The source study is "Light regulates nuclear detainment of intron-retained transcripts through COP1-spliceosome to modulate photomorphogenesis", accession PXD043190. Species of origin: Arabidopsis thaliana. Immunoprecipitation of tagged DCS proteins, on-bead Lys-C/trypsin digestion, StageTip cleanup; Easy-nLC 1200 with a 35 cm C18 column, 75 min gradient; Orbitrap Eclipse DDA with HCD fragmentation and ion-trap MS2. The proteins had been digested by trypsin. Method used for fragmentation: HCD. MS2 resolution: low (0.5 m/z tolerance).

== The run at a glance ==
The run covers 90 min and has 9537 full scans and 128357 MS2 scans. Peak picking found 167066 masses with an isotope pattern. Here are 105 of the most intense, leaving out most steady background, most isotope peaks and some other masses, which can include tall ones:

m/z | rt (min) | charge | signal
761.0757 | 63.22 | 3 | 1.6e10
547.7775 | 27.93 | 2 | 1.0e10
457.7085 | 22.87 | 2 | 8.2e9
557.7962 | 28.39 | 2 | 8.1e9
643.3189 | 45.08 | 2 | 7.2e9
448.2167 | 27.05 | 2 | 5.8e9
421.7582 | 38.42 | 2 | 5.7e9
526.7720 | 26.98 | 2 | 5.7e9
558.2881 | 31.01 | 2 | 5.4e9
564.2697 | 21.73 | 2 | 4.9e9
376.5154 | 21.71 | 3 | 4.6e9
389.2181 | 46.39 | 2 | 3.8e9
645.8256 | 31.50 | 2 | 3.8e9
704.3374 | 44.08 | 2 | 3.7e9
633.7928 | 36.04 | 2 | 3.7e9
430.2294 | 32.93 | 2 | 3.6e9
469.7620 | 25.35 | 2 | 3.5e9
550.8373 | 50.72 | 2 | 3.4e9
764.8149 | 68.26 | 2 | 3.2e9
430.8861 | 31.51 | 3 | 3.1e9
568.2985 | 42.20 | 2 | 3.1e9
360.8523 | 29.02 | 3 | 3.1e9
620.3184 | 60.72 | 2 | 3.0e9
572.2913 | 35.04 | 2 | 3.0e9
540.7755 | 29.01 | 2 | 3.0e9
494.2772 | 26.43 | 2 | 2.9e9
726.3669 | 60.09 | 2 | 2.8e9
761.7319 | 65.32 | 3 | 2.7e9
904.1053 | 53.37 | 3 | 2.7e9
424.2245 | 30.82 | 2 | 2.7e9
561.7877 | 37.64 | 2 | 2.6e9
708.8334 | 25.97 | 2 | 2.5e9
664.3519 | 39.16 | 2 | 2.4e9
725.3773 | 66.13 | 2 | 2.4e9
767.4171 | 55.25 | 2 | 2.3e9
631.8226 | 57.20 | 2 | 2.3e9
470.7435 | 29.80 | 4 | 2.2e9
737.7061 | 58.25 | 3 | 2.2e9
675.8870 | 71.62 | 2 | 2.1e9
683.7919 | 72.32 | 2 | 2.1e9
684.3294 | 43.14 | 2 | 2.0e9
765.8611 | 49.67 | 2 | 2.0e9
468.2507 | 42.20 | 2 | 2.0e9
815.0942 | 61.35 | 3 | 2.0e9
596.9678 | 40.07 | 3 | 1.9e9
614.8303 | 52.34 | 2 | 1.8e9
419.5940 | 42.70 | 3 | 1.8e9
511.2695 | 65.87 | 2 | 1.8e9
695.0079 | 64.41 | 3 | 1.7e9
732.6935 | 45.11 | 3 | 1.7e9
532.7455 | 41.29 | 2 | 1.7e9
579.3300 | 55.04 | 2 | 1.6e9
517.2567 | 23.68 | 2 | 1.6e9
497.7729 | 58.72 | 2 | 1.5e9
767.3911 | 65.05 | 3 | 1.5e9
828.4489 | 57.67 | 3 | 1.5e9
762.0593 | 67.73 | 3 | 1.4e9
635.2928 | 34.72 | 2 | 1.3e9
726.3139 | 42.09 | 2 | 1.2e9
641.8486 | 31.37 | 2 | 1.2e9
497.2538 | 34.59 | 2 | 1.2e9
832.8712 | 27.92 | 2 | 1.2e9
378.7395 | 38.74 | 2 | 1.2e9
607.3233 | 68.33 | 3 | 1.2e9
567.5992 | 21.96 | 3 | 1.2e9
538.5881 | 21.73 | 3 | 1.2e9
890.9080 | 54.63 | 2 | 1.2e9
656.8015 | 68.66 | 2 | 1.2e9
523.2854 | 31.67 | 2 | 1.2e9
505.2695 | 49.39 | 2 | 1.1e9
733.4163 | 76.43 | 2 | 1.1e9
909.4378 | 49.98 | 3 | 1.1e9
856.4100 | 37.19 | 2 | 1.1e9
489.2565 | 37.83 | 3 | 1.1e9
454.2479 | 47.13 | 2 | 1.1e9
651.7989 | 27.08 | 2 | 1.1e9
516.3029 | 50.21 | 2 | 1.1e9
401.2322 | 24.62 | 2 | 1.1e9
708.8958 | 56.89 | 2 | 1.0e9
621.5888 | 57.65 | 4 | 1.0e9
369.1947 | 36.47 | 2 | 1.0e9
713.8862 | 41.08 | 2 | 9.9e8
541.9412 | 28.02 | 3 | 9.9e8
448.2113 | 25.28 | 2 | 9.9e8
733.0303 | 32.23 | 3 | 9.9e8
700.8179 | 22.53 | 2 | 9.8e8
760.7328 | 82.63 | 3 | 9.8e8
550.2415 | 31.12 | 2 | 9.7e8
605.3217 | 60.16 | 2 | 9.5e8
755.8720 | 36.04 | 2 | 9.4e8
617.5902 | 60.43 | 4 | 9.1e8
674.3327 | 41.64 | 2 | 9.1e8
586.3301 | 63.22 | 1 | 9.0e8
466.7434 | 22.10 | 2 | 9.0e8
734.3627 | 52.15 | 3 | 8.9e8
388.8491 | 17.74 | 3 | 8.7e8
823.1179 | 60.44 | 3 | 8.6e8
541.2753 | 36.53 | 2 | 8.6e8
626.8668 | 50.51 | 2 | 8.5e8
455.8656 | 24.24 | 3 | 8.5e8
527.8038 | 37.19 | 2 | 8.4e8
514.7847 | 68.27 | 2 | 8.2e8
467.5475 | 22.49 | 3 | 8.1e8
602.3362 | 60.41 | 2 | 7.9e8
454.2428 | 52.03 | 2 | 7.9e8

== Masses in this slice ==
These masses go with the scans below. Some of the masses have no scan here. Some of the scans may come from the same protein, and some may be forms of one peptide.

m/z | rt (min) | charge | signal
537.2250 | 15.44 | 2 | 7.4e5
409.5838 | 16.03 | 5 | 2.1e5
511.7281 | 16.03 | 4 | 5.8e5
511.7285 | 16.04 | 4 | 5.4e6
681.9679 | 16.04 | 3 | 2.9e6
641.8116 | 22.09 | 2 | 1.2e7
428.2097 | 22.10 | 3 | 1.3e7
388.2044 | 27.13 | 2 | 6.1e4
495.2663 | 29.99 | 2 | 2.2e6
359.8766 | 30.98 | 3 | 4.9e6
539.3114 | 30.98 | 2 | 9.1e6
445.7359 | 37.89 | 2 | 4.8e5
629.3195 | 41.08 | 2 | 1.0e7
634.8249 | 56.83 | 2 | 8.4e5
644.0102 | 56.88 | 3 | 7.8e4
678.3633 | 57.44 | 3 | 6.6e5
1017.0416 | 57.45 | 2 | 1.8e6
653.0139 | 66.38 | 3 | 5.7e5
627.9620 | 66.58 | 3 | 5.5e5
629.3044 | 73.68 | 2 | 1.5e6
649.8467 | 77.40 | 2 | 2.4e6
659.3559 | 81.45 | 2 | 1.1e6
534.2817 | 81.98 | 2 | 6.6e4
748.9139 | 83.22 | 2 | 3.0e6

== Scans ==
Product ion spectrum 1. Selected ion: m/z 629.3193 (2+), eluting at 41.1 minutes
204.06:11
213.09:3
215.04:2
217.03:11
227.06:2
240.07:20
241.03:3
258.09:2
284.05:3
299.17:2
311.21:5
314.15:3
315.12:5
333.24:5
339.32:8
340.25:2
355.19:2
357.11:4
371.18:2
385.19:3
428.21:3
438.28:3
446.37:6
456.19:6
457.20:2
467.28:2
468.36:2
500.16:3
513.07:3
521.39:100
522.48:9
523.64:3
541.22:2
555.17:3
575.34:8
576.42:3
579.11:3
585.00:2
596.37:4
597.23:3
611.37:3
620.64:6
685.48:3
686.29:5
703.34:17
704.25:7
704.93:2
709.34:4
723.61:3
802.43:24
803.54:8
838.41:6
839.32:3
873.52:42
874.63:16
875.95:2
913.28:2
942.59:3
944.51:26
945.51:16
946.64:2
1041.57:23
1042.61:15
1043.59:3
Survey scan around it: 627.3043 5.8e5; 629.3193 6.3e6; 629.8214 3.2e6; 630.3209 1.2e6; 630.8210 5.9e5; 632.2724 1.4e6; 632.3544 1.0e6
Suggested sequence: TDPAAVQELEGK
Chance of being right: 0.99
Other possibilities: n/a
Protein: Glutathione S-transferase F8, chloroplastic (GSTF8, Q96266)
Ion assignments: y2 at 204.06, b2 at 217.03, b3 at 314.15, y3-H2O at 315.12, y3 at 333.24, a4 at 357.11, b4 at 385.19, b5-H2O at 438.28, y4 at 446.37, b5 at 456.19, b5 13C at 457.20, y10²⁺ at 521.39, y5 at 575.34, y5 13C at 576.42, y6 at 703.34, y6 13C at 704.25, y7 at 802.43, y7 13C at 803.54, y8 at 873.52, y8 13C at 874.63, y9 at 944.51, y9 13C at 945.51, y10 at 1041.57, y10 13C at 1042.61

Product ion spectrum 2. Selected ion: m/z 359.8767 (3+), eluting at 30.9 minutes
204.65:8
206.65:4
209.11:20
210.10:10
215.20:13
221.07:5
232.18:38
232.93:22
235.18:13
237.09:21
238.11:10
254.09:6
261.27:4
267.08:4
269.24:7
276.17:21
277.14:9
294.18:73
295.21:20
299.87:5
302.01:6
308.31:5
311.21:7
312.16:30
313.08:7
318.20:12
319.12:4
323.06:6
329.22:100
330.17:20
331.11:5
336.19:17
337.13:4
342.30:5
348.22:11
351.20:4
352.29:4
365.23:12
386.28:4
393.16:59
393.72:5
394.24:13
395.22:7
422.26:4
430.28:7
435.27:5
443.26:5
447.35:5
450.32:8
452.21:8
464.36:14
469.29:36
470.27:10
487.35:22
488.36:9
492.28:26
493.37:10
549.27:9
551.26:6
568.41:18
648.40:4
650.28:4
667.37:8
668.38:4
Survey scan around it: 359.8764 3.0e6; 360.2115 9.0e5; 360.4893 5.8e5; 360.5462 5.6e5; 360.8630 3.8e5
Suggested sequence: GVHVVVGTPGR
Chance of being right: 0.99
Other possibilities: n/a
Protein: Eukaryotic initiation factor 4A-1 (EIF4A1, P41376) (or a close relative)
Ion assignments: y2 at 232.18, b3-H2O at 276.17, b3 at 294.18, y3-H2O at 311.21, y3-NH3 at 312.16, y3 at 329.22, a4 at 365.23, b4 or y8²⁺ at 393.16, y4 at 430.28, y5 at 487.35, y5 13C at 488.36, b5 at 492.28, b5 13C at 493.37, b7 at 648.40

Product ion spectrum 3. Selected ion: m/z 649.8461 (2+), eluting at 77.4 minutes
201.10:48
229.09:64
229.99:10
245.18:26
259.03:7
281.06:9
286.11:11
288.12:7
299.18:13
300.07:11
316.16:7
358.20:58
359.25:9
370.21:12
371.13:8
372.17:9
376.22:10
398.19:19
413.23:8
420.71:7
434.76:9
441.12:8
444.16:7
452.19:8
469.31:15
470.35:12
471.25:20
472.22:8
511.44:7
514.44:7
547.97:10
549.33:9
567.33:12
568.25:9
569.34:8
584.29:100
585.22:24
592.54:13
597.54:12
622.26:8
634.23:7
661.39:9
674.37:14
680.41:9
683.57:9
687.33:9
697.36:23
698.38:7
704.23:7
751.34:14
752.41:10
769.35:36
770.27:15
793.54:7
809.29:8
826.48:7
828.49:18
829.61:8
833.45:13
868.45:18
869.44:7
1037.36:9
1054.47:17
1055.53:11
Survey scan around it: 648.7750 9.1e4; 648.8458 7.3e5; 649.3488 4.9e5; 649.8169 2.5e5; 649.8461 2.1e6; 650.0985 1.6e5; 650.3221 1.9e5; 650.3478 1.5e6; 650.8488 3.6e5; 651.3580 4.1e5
Suggested sequence: VEELPSNVADLL
Chance of being right: 0.99
Other possibilities: n/a
Protein: Eukaryotic initiation factor 4A-1 (EIF4A1, P41376) (or a close relative)
Ion assignments: a2 at 201.10, b2 at 229.09, y2 at 245.18, b3 at 358.20, b3 13C at 359.25, y4-H2O at 413.23, b4 at 471.25, b4 13C at 472.22, b5 at 568.25, b7-H2O at 751.34, b7 at 769.35, b7 13C at 770.27, y8 at 828.49, y8 13C at 829.61, b8 at 868.45, b8 13C at 869.44, b10 at 1054.47, b10 13C at 1055.53

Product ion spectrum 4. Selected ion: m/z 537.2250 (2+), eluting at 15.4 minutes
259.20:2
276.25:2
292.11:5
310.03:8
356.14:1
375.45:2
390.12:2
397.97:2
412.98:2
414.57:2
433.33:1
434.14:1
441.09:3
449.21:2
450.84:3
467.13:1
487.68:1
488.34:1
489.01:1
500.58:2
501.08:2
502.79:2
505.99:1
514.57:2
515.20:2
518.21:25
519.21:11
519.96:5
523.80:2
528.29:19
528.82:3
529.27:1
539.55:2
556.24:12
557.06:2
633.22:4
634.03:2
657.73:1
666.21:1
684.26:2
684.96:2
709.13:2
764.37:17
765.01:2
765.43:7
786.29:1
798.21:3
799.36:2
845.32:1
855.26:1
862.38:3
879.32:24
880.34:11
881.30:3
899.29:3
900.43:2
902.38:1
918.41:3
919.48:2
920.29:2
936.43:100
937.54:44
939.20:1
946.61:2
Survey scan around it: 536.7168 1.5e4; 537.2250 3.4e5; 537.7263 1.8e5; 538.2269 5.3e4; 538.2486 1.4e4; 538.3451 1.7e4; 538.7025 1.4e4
Suggested sequence: HGDMDQNTR
Chance of being right: 0.99
Other possibilities: n/a
Protein: Eukaryotic initiation factor 4A-1 (EIF4A1, P41376) (or a close relative)
Ion assignments: b3-H2O at 292.11, b3 at 310.03, b4 at 441.09, y4 at 518.21, y4 13C at 519.21, precursor-H2O²⁺ at 528.29, b5 at 556.24, b5 13C at 557.06, y5 at 633.22, b6 at 684.26, y6 at 764.37, b7 at 798.21, y7-NH3 at 862.38, y7 at 879.32, y7 13C at 880.34, b8 at 899.29, y8-H2O at 918.41, y8-H2O 13C at 919.48, y8 at 936.43, y8 13C at 937.54

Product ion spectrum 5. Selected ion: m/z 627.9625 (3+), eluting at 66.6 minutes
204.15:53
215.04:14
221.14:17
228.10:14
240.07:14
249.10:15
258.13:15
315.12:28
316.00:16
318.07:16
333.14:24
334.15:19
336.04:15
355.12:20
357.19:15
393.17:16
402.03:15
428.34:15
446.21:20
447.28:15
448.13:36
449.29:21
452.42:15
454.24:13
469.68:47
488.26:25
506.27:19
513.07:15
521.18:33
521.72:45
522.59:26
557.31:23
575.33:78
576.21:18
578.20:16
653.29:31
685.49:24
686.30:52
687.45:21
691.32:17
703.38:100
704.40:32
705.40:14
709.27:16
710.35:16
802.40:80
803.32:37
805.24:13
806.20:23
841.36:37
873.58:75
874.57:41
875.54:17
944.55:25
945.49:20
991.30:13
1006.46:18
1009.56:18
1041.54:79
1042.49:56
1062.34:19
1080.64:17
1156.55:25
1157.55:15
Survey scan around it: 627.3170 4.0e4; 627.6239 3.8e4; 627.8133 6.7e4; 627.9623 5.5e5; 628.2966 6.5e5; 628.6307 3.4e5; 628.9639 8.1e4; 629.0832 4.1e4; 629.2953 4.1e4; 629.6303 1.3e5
Compared with scan 1, this peptide measures about 624.24 Da heavier. The peaks in common include scan 1's y4, y5, y6, y7, y8, y9, y10 and y10²⁺. Shifted by that mass: that scan's b2 to 841.36 (b8 here), b4 to 1009.56 (b10 here).
Suggested sequence: GMFGMTTDPAAVQELEGK
Chance of being right: 0.99
Other possibilities: n/a
Protein: Glutathione S-transferase F8, chloroplastic (GSTF8, Q96266)
Ion assignments: y2 at 204.15, b3-H2O at 318.07, y3 at 333.14, b3 at 336.04, b4 at 393.17, y4 at 446.21, b9²⁺ at 469.68, b5-H2O at 506.27, y10²⁺ at 521.72, y5-H2O at 557.31, y5 at 575.33, y5 13C at 576.21, y6-NH3 at 686.30, y6-NH3 13C at 687.45, y6 at 703.38, y6 13C at 704.40, y7 at 802.40, y7 13C at 803.32, b8 at 841.36, y8 at 873.58, y8 13C at 874.57, y9 at 944.55, b10 at 1009.56, y10 at 1041.54, y10 13C at 1042.49, y11 at 1156.55, y11 13C at 1157.55

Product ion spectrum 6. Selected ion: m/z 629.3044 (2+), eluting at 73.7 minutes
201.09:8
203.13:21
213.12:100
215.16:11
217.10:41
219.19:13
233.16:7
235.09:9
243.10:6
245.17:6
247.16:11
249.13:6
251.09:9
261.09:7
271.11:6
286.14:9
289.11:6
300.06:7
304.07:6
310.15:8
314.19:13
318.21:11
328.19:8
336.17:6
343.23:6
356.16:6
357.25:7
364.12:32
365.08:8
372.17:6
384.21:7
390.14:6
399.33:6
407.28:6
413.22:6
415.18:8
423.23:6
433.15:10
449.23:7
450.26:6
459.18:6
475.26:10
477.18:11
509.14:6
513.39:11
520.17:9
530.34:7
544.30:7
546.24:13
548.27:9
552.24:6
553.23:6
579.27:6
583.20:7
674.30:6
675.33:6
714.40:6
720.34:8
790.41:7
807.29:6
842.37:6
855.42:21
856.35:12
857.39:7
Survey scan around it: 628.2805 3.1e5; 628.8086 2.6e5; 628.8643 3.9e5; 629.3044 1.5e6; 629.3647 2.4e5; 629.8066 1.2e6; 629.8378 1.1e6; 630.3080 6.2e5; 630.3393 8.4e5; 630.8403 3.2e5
Suggested sequence: SEFLAGDSFTLA
Chance of being right: 0.99
Other possibilities: n/a
Protein: Glutathione S-transferase F8, chloroplastic (GSTF8, Q96266)
Ion assignments: y2 at 203.13, b2 at 217.10, y3-H2O at 286.14, a3 at 336.17, b3 at 364.12, b3 13C at 365.08, y4-H2O at 433.15, a4 at 449.23, b4-H2O at 459.18, b4 at 477.18, b5-H2O at 530.34, b5 at 548.27, b7 at 720.34, b8 at 807.29

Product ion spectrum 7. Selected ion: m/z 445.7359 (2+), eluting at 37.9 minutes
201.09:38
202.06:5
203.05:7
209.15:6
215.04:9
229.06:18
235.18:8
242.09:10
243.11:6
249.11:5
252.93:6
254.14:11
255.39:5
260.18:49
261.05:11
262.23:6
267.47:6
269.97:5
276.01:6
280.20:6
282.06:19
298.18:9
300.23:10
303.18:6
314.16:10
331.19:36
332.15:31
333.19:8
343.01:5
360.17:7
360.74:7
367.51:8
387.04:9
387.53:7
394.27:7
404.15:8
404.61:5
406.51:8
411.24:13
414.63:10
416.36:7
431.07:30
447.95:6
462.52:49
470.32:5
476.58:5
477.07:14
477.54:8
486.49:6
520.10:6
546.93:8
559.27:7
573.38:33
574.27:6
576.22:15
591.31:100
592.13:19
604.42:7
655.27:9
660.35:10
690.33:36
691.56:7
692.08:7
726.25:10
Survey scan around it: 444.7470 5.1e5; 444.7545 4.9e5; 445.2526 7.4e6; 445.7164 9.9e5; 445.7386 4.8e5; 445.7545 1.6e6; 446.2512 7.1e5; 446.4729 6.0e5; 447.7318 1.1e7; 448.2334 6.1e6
Suggested sequence: EAVEMALK
Chance of being right: 0.99
Other possibilities: n/a
Protein: hypothetical protein (At5g48790, A0A178UIU7)
Ion assignments: b2 at 201.09, y2-H2O at 242.09, y2 at 260.18, b3-H2O at 282.06, b3 at 300.23, y3-NH3 at 314.16, y3 at 331.19, b4-H2O at 411.24, y5 at 591.31, y5 13C at 592.13, y6 at 690.33, b7-H2O at 726.25

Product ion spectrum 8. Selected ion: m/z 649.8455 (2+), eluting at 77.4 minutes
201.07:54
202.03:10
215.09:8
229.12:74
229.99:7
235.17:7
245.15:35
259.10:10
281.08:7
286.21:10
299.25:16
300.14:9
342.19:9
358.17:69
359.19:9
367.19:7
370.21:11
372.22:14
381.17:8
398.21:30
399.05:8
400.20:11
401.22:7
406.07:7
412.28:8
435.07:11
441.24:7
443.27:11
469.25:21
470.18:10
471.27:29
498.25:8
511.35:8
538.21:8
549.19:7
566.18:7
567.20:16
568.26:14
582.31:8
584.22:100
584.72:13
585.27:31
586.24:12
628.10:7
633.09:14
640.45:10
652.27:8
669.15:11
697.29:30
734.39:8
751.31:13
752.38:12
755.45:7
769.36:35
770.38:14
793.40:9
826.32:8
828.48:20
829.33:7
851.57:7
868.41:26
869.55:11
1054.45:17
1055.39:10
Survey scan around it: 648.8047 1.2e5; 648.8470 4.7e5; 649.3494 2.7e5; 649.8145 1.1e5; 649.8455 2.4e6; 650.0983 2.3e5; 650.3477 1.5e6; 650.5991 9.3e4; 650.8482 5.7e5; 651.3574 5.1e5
The same precursor as scan 3 and at about the same time. Shared peaks include scan 3's b3, b4, b5, b7, b8, b10, y2 and y8.
Suggested sequence: VEELPSNVADLL
Chance of being right: 0.99
Other possibilities: n/a
Protein: Eukaryotic initiation factor 4A-1 (EIF4A1, P41376) (or a close relative)
Ion assignments: a2 at 201.07, b2 at 229.12, y2 at 245.15, y3-H2O at 342.19, b3 at 358.17, b3 13C at 359.19, a4 at 443.27, b4 at 471.27, b5 at 568.26, b7-H2O at 751.31, b7 at 769.36, b7 13C at 770.38, y8 at 828.48, y8 13C at 829.33, b8 at 868.41, b8 13C at 869.55, b10 at 1054.45, b10 13C at 1055.39

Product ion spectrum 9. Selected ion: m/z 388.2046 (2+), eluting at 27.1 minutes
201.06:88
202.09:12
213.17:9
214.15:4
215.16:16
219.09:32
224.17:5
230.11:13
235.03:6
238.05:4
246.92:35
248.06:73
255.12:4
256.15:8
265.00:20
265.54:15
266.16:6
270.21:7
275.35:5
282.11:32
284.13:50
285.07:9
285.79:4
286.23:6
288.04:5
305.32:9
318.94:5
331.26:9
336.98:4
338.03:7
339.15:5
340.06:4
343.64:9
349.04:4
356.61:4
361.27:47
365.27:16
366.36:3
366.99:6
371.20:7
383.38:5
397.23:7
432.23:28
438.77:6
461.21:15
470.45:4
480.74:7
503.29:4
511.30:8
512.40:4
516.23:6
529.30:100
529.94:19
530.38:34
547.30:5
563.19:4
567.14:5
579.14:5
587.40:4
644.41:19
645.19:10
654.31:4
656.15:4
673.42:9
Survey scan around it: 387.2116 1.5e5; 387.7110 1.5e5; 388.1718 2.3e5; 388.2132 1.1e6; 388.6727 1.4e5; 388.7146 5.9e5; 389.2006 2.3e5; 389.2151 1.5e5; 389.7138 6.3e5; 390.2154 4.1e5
Suggested sequence: MDPAITK
Chance of being right: 0.99
Other possibilities: n/a
Protein: Bystin (ENP1, Q8RWS4)
Ion assignments: a2 at 219.09, y2-H2O at 230.11, b2 at 246.92, y2 at 248.06, y3 at 361.27, y4 at 432.23, y5-H2O at 511.30, y5 at 529.30, y6 at 644.41

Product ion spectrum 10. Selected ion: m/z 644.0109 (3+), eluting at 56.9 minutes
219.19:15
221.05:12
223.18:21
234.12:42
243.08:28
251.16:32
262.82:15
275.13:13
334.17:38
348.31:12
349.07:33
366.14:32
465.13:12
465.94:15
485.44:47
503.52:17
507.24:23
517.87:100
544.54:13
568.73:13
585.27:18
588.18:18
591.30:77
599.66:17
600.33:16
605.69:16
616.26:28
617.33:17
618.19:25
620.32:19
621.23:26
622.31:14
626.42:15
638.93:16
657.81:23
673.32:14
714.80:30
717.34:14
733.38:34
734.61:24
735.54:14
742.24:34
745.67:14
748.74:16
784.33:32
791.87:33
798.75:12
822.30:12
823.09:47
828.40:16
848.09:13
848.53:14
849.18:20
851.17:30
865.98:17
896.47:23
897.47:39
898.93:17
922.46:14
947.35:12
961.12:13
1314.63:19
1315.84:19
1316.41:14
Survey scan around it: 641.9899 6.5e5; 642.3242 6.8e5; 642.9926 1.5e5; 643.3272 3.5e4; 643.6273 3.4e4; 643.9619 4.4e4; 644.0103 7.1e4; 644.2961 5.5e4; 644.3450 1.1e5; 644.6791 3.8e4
Suggested sequence: DLHHLPAIHYLLGTDSK
Chance of being right: 0.99
Other possibilities: n/a
Protein: Glutathione S-transferase F8, chloroplastic (GSTF8, Q96266)
Ion assignments: y2 at 234.12, y3 at 349.07, b3 at 366.14, y5 at 507.24, b9²⁺ at 517.87, y16³⁺ at 605.69, b5 at 616.26, y6 at 620.32, y12²⁺ at 657.81, y13²⁺ at 714.80, y7 at 733.38, b7 at 784.33, b14²⁺ at 791.87, b15²⁺ at 849.18, y15²⁺ at 851.17, y8 at 896.47, b8 at 897.47, y16-H2O²⁺ at 898.93, y12 at 1314.63

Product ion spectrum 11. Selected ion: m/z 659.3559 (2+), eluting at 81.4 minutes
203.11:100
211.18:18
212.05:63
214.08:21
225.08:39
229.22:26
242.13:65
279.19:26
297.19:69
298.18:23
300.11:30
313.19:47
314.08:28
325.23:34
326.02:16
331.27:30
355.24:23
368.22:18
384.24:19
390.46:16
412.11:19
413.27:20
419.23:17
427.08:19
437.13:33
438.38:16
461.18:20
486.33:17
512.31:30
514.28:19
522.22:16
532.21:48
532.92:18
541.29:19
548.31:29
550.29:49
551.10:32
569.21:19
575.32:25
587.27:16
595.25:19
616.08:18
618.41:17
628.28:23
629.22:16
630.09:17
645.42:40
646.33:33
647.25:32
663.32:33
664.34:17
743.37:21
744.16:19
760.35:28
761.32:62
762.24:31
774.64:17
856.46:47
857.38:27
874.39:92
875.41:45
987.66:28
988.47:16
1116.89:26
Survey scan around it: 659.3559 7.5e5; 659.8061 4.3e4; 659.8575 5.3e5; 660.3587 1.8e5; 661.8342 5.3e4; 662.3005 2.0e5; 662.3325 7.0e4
Suggested sequence: GGPISYADIIQLA
Chance of being right: 0.99
Other possibilities: n/a
Protein: Thylakoid lumenal 29 kDa protein, chloroplastic (TL29, P82281)
Ion assignments: y2 at 203.11, b3 at 212.05, a4 at 297.19, y3-H2O at 313.19, b4 at 325.23, y3 at 331.27, a5 at 384.24, b5 at 412.11, b6 at 575.32, b7-H2O at 628.28, y7 at 743.37, b8 at 761.32, b8 13C at 762.24, b9 at 874.39, b9 13C at 875.41

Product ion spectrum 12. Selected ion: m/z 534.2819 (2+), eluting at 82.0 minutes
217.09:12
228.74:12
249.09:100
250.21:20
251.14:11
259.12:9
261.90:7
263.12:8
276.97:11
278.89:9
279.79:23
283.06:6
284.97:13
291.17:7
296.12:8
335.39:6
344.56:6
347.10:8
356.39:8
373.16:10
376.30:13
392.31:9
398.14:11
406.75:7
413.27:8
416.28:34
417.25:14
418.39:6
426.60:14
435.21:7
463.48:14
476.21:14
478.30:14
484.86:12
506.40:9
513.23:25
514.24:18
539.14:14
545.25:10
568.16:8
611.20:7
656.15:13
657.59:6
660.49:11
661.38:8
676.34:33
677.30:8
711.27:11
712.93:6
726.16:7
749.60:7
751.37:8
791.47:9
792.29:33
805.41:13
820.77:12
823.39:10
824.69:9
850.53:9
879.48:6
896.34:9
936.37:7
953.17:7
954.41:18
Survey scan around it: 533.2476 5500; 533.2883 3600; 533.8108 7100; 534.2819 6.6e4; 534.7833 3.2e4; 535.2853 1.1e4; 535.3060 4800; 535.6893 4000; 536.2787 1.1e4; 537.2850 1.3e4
Suggested sequence: LYDFIHFL
Chance of being right: 0.99
Other possibilities: n/a
Protein: Nicotinate phosphoribosyltransferase 2 (NAPRT2, Q84WV8) (or a close relative)
Ion assignments: a2 at 249.09, b2-H2O at 259.12, b2 at 276.97, y2 at 278.89, b3 at 392.31, y3-H2O at 398.14, y3 at 416.28, b4 at 539.14, y5 at 676.34, y5 13C at 677.30, y6 at 791.47, y7 at 954.41

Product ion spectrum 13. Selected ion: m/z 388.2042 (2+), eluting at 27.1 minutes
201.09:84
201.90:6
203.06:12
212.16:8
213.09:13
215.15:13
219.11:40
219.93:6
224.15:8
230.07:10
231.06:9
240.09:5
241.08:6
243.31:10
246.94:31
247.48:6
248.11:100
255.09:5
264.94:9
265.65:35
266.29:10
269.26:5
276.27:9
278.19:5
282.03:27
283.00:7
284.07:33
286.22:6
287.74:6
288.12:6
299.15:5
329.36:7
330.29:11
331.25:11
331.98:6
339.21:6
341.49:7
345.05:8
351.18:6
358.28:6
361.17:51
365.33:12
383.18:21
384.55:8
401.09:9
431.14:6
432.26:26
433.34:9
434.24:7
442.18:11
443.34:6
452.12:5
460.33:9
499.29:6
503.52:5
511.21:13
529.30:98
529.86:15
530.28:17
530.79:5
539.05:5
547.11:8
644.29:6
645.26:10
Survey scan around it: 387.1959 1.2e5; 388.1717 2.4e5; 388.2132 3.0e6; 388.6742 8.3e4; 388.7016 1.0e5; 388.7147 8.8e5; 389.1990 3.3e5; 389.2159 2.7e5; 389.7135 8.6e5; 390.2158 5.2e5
Same precursor as scan 9 and at about the same time. Recurring here: scan 9's b2, y2, y3, y4, y5 and y6.
Suggested sequence: MDPAITK
Chance of being right: 0.95
Other possibilities: n/a
Protein: Bystin (ENP1, Q8RWS4)
Ion assignments: a2 at 219.11, y2-H2O at 230.07, b2 at 246.94, y2 at 248.11, y5²⁺ at 265.65, y3 at 361.17, y4 at 432.26, y4 13C at 433.34, y5 at 529.30, y6 at 644.29

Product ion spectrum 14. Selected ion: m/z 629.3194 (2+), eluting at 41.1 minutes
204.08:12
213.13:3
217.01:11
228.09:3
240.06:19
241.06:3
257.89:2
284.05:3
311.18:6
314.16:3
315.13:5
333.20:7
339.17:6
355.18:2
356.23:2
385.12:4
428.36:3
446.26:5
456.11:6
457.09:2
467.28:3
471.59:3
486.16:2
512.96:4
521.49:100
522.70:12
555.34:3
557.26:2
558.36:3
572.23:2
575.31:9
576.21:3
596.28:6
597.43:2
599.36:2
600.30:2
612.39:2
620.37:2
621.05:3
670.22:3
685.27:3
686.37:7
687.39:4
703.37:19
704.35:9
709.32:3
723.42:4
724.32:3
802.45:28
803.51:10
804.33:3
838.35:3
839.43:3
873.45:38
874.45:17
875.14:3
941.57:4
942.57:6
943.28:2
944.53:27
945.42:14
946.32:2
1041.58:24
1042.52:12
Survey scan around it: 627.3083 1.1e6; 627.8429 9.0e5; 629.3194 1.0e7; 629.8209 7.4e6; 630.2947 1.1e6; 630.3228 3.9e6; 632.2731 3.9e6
Same precursor as scan 1 and at about the same time. Recurring here: scan 1's y4, y5, y6, y7, y8, y9, y10 and y10²⁺.
Suggested sequence: TDPAAVQELEGK
Chance of being right: 0.99
Other possibilities: n/a
Protein: Glutathione S-transferase F8, chloroplastic (GSTF8, Q96266)
Ion assignments: y2 at 204.08, b2 at 217.01, b3 at 314.16, y3-H2O at 315.13, y3 at 333.20, b4 at 385.12, y4 at 446.26, y10²⁺ at 521.49, b6 at 555.34, y5-H2O at 557.26, y5-NH3 at 558.36, y5 at 575.31, y5 13C at 576.21, y6-H2O at 685.27, y6-NH3 at 686.37, y6 at 703.37, y6 13C at 704.35, y7 at 802.45, y7 13C at 803.51, y8 at 873.45, y8 13C at 874.45, y9 at 944.53, y9 13C at 945.42, y10 at 1041.58, y10 13C at 1042.52

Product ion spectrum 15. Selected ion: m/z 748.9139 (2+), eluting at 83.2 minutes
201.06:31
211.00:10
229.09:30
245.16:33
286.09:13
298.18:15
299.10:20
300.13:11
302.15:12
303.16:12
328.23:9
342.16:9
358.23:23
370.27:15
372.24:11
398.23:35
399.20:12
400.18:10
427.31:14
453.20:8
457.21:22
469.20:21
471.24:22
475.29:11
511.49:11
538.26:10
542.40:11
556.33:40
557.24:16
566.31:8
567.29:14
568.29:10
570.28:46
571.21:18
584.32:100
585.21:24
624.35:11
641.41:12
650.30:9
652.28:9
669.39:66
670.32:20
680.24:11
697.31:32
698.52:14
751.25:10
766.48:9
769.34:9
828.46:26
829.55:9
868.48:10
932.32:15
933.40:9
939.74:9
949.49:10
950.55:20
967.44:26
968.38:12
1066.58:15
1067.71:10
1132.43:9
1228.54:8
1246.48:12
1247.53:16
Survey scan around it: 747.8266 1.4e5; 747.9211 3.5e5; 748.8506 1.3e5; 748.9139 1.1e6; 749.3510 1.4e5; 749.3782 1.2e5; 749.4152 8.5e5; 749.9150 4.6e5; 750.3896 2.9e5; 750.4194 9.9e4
Compared with scan 3, the neutral mass is about 198.14 Da heavier. Shared peaks include scan 3's y2 and y8. Shifted by that mass: scan 3's b2 to 427.31 (b4 here), b3 to 556.33 (b5 here), b4 to 669.39 (b6 here), b5 to 766.48 (b7 here), b7 to 967.44 (b9 here).
Suggested sequence: VVVEELPSNVADLL
Chance of being right: 0.99
Other possibilities: n/a
Protein: Eukaryotic initiation factor 4A-1 (EIF4A1, P41376) (or a close relative)
Ion assignments: y2 at 245.16, b3 at 298.18, y3-H2O at 342.16, b4 at 427.31, b5-H2O at 538.26, b5 at 556.33, b5 13C at 557.24, a6 at 641.41, b6 at 669.39, b6 13C at 670.32, b7 at 766.48, y8 at 828.46, y8 13C at 829.55, b9-H2O at 949.49, b9-NH3 at 950.55, b9 at 967.44, b9 13C at 968.38, b10 at 1066.58, b10 13C at 1067.71

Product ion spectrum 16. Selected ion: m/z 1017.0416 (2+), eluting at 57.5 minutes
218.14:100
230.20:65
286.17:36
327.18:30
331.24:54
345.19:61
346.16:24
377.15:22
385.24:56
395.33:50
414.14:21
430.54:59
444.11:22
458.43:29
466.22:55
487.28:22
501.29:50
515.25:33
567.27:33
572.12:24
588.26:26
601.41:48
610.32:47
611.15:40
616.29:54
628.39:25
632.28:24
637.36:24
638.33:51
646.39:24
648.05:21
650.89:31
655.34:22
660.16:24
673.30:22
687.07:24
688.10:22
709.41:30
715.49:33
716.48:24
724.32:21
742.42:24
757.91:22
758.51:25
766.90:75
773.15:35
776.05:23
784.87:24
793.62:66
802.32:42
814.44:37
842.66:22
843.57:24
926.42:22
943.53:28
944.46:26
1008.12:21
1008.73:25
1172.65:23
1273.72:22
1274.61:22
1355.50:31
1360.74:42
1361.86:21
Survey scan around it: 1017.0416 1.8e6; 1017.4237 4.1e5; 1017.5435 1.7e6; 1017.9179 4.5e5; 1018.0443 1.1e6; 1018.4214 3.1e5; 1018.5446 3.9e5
Suggested sequence: TKDLGGTSTTQEVVDAVIAK
Chance of being right: 0.99
Other possibilities: n/a
Protein: Isocitrate dehydrogenase [NAD] regulatory subunit 1, mitochondrial (IDH1, Q8LFC0)
Ion assignments: y2 at 218.14, b2 at 230.20, b3-H2O at 327.18, y3 at 331.24, b3 at 345.19, a5 at 487.28, y5 at 501.29, b5 at 515.25, b12²⁺ at 610.32, y6 at 616.29, y12-H2O²⁺ at 628.39, y12²⁺ at 637.36, b7-H2O at 655.34, b7 at 673.30, b14²⁺ at 709.41, y7 at 715.49, b8-H2O at 742.42, b15²⁺ at 766.90, y8 at 814.44, y9 at 943.53, precursor-H2O²⁺ at 1008.12, y11 at 1172.65, y12 at 1273.72, y13 at 1360.74, y13 13C at 1361.86

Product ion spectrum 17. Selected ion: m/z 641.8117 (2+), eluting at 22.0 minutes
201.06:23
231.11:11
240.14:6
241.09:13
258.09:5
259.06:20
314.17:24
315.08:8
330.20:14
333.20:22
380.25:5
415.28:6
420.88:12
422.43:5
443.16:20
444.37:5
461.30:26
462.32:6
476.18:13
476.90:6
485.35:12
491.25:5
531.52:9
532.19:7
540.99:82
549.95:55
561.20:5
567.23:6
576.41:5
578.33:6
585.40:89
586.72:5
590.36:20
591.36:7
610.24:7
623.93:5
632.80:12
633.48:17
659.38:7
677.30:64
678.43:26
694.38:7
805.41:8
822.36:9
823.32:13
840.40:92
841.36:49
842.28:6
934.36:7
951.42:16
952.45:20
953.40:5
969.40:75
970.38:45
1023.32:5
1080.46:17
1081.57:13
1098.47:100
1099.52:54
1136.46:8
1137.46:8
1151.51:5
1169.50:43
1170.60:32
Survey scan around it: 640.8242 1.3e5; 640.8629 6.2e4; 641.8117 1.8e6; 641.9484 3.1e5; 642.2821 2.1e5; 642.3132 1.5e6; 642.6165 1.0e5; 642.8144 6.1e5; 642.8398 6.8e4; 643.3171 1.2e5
Suggested sequence: LAEEYSEKGEK
Chance of being right: 0.99
Other possibilities: n/a
Protein: Glutathione S-transferase F8, chloroplastic (GSTF8, Q96266)
Ion assignments: y2-H2O at 258.09, y2-NH3 at 259.06, b3 at 314.17, y6-H2O²⁺ at 330.20, y3 at 333.20, a4 at 415.28, y7²⁺ at 420.88, b4 at 443.16, y4 at 461.30, y4 13C at 462.32, y8-H2O²⁺ or b8²⁺ at 476.18, y8²⁺ at 485.35, y9²⁺ at 549.95, a5 at 578.33, y10²⁺ at 585.40, y5 at 590.36, y5 13C at 591.36, precursor-H2O²⁺ at 632.80, y6-H2O at 659.38, y6 at 677.30, y6 13C at 678.43, b7 at 822.36, y7-NH3 at 823.32, y7 at 840.40, y7 13C at 841.36, y8-H2O at 951.42, y8-NH3 at 952.45, y8-NH3 13C at 953.40, y8 at 969.40, y8 13C at 970.38, y9-H2O at 1080.46, y9-H2O 13C at 1081.57, y9 at 1098.47, y9 13C at 1099.52, b10 at 1136.46, y10-H2O at 1151.51, y10 at 1169.50, y10 13C at 1170.60

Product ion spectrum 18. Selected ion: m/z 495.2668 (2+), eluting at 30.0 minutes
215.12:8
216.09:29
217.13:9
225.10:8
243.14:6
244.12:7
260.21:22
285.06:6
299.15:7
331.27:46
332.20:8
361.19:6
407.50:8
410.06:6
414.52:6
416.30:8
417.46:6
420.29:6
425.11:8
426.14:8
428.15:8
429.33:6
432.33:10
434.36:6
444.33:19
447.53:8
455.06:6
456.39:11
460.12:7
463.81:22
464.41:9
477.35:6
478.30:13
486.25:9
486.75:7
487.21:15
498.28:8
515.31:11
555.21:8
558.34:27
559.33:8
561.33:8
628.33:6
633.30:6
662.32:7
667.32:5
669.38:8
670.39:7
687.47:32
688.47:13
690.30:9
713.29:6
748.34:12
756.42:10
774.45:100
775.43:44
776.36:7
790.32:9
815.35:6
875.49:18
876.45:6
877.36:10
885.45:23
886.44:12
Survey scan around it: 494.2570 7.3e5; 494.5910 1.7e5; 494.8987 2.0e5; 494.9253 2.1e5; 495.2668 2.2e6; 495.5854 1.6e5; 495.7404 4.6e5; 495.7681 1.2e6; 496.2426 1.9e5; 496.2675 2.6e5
Suggested sequence: NTSENIALK
Chance of being right: 0.99
Other possibilities: n/a
Protein: Conserved oligomeric Golgi complex subunit 6 (COG6, Q6NMI3)
Ion assignments: b2 at 216.09, y2-NH3 at 243.14, y2 at 260.21, b3-H2O at 285.06, y3 at 331.27, b4 at 432.33, y4 at 444.33, precursor-H2O²⁺ at 486.25, y5 at 558.34, y5 13C at 559.33, y6-H2O at 669.38, y6 at 687.47, y6 13C at 688.47, b7-NH3 at 713.29, y7-H2O at 756.42, y7 at 774.45, y7 13C at 775.43, y8 at 875.49, y8 13C at 876.45

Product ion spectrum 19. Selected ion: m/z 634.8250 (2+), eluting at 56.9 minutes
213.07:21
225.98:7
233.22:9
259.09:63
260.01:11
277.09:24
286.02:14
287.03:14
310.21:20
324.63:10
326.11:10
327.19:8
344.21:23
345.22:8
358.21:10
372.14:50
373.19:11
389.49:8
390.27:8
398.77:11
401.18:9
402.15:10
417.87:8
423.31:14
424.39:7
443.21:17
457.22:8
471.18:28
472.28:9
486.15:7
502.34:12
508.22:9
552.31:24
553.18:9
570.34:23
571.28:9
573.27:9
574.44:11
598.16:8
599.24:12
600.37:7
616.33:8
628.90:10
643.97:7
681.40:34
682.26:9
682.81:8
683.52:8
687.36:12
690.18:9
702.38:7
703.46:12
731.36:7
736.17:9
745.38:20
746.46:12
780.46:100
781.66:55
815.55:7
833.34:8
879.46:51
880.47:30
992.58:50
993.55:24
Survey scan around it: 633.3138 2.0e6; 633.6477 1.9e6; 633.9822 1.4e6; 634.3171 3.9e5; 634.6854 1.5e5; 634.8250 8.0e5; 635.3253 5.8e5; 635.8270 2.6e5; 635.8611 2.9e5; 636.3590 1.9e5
Suggested sequence: EM(+15.99)LVVEELYK
Chance of being right: 0.99
Other possibilities: n/a
Protein: hypothetical protein (At5g48790, A0A178UIU7)
Ion assignments: b2-H2O at 259.09, b2 at 277.09, y2 at 310.21, b3-H2O at 372.14, b3-H2O 13C at 373.19, b3 at 390.27, y3 at 423.31, b4-H2O at 471.18, b4-H2O 13C at 472.28, y4 at 552.31, y4 13C at 553.18, b5-H2O or y9²⁺ at 570.34, y5 at 681.40, y5 13C at 682.26, y6 at 780.46, y6 13C at 781.66, y7 at 879.46, y7 13C at 880.47, y8 at 992.58, y8 13C at 993.55

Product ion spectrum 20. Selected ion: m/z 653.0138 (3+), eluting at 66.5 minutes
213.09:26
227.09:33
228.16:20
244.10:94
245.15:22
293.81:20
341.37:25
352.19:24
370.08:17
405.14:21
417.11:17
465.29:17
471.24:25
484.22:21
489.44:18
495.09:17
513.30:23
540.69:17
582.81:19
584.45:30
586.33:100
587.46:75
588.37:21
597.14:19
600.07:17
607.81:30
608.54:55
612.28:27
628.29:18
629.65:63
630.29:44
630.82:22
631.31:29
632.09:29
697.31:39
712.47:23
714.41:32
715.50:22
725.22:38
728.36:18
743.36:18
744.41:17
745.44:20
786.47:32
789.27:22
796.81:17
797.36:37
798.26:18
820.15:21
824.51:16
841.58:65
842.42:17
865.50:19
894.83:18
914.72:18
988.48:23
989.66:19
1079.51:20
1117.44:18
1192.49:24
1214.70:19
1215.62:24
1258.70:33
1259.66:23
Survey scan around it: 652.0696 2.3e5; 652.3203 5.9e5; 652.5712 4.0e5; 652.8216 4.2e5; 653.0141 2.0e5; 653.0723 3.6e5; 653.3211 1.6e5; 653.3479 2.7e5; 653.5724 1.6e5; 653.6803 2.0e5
Suggested sequence: VLGSEGSLPEFEQIQVPK
Chance of being right: 0.99
Other possibilities: n/a
Protein: Conserved oligomeric Golgi complex subunit 6 (COG6, Q6NMI3)
Ion assignments: b2 at 213.09, y2-NH3 at 227.09, y2 at 244.10, y4 at 471.24, y5 at 584.45, y10²⁺ at 607.81, b7-H2O at 612.28, b7 at 630.29, y6 at 712.47, b8 at 743.36, y7 at 841.58, y7 13C at 842.42, y8 at 988.48, y9 at 1117.44, y10 at 1214.70

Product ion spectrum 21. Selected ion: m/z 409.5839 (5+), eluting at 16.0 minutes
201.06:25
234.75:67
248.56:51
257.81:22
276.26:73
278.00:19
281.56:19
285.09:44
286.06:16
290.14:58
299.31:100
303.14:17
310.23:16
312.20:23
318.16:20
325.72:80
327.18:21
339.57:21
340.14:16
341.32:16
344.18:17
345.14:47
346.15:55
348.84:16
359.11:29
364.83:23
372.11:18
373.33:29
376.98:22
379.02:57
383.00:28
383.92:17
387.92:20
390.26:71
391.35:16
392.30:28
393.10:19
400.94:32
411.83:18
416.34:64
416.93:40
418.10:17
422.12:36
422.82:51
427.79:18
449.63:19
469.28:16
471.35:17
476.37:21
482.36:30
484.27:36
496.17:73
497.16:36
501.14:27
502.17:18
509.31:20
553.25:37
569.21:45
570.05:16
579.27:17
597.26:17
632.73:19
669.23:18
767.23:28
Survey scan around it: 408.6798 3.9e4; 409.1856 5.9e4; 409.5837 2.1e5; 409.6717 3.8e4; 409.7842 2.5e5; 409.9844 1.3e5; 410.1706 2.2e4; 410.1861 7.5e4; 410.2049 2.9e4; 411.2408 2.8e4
Suggested sequence: SRDHTVSATHGDM(+15.99)DQNTR
Chance of being right: 0.99
Other possibilities: n/a
Protein: Eukaryotic initiation factor 4A-1 (EIF4A1, P41376) (or a close relative)
Ion assignments: b4²⁺ at 248.56, y2 at 276.26, b5²⁺ at 299.31, b6²⁺ at 348.84, b3 at 359.11, y3 at 390.26, y3 13C at 391.35, b7²⁺ at 392.30, b8²⁺ at 427.79, b4 at 496.17, b5-H2O at 579.27, b5 at 597.26, b12²⁺ at 632.73

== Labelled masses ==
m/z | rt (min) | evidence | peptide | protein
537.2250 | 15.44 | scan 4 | HGDMDQNTR | EIF4A1 (or a close relative)
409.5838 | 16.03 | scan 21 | SRDHTVSATHGDM(+15.99)DQNTR | EIF4A1 (or a close relative)
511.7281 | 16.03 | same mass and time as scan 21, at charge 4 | SRDHTVSATHGDM(+15.99)DQNTR | EIF4A1 (or a close relative)
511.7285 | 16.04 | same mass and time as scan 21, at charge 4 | SRDHTVSATHGDM(+15.99)DQNTR | EIF4A1 (or a close relative)
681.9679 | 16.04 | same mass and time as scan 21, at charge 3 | SRDHTVSATHGDM(+15.99)DQNTR | EIF4A1 (or a close relative)
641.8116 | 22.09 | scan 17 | LAEEYSEKGEK | GSTF8
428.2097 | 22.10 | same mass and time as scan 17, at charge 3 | LAEEYSEKGEK | GSTF8
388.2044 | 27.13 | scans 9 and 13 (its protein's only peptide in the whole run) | MDPAITK | ENP1 (rests on one peptide)
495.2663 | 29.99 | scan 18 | NTSENIALK | COG6
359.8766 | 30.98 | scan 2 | GVHVVVGTPGR | EIF4A1 (or a close relative)
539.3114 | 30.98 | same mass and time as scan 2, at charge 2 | GVHVVVGTPGR | EIF4A1 (or a close relative)
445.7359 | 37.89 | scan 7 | EAVEMALK | hypothetical protein (A0A178UIU7)
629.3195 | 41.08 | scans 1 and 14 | TDPAAVQELEGK | GSTF8
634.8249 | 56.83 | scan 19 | EM(+15.99)LVVEELYK | hypothetical protein (A0A178UIU7)
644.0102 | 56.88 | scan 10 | DLHHLPAIHYLLGTDSK | GSTF8
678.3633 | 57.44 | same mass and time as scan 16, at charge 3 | TKDLGGTSTTQEVVDAVIAK | IDH1
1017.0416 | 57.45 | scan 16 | TKDLGGTSTTQEVVDAVIAK | IDH1
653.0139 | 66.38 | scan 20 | VLGSEGSLPEFEQIQVPK | COG6
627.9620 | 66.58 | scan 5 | GMFGMTTDPAAVQELEGK | GSTF8
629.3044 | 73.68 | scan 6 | SEFLAGDSFTLA | GSTF8
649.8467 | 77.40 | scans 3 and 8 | VEELPSNVADLL | EIF4A1 (or a close relative)
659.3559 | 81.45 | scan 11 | GGPISYADIIQLA | TL29
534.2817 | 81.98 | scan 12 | LYDFIHFL | NAPRT2 (or a close relative)
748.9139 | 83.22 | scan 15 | VVVEELPSNVADLL | EIF4A1 (or a close relative)

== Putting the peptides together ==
- Scans 1, 5, 6, 10, 14 and 17: 5 peptides of Glutathione S-transferase F8, chloroplastic (GSTF8, Q96266). These scans cover residues 123-133, 172-189 and 204-232 of its 263 residues.
- Scans 2, 3, 4, 8, 15 and 21: 5 peptides of Eukaryotic initiation factor 4A-1 (EIF4A1, P41376). These scans cover residues 157-167, 300-317 and 399-412 of its 412 residues. Each could also come from a close relative.
- Scans 7 and 19: 2 peptides of hypothetical protein (At5g48790, A0A178UIU7). These scans cover residues 80-87 and 205-214 of its 316 residues.
- Scans 18 and 20: 2 peptides of Conserved oligomeric Golgi complex subunit 6 (COG6, Q6NMI3). These scans cover residues 316-324 and 612-629 of its 680 residues.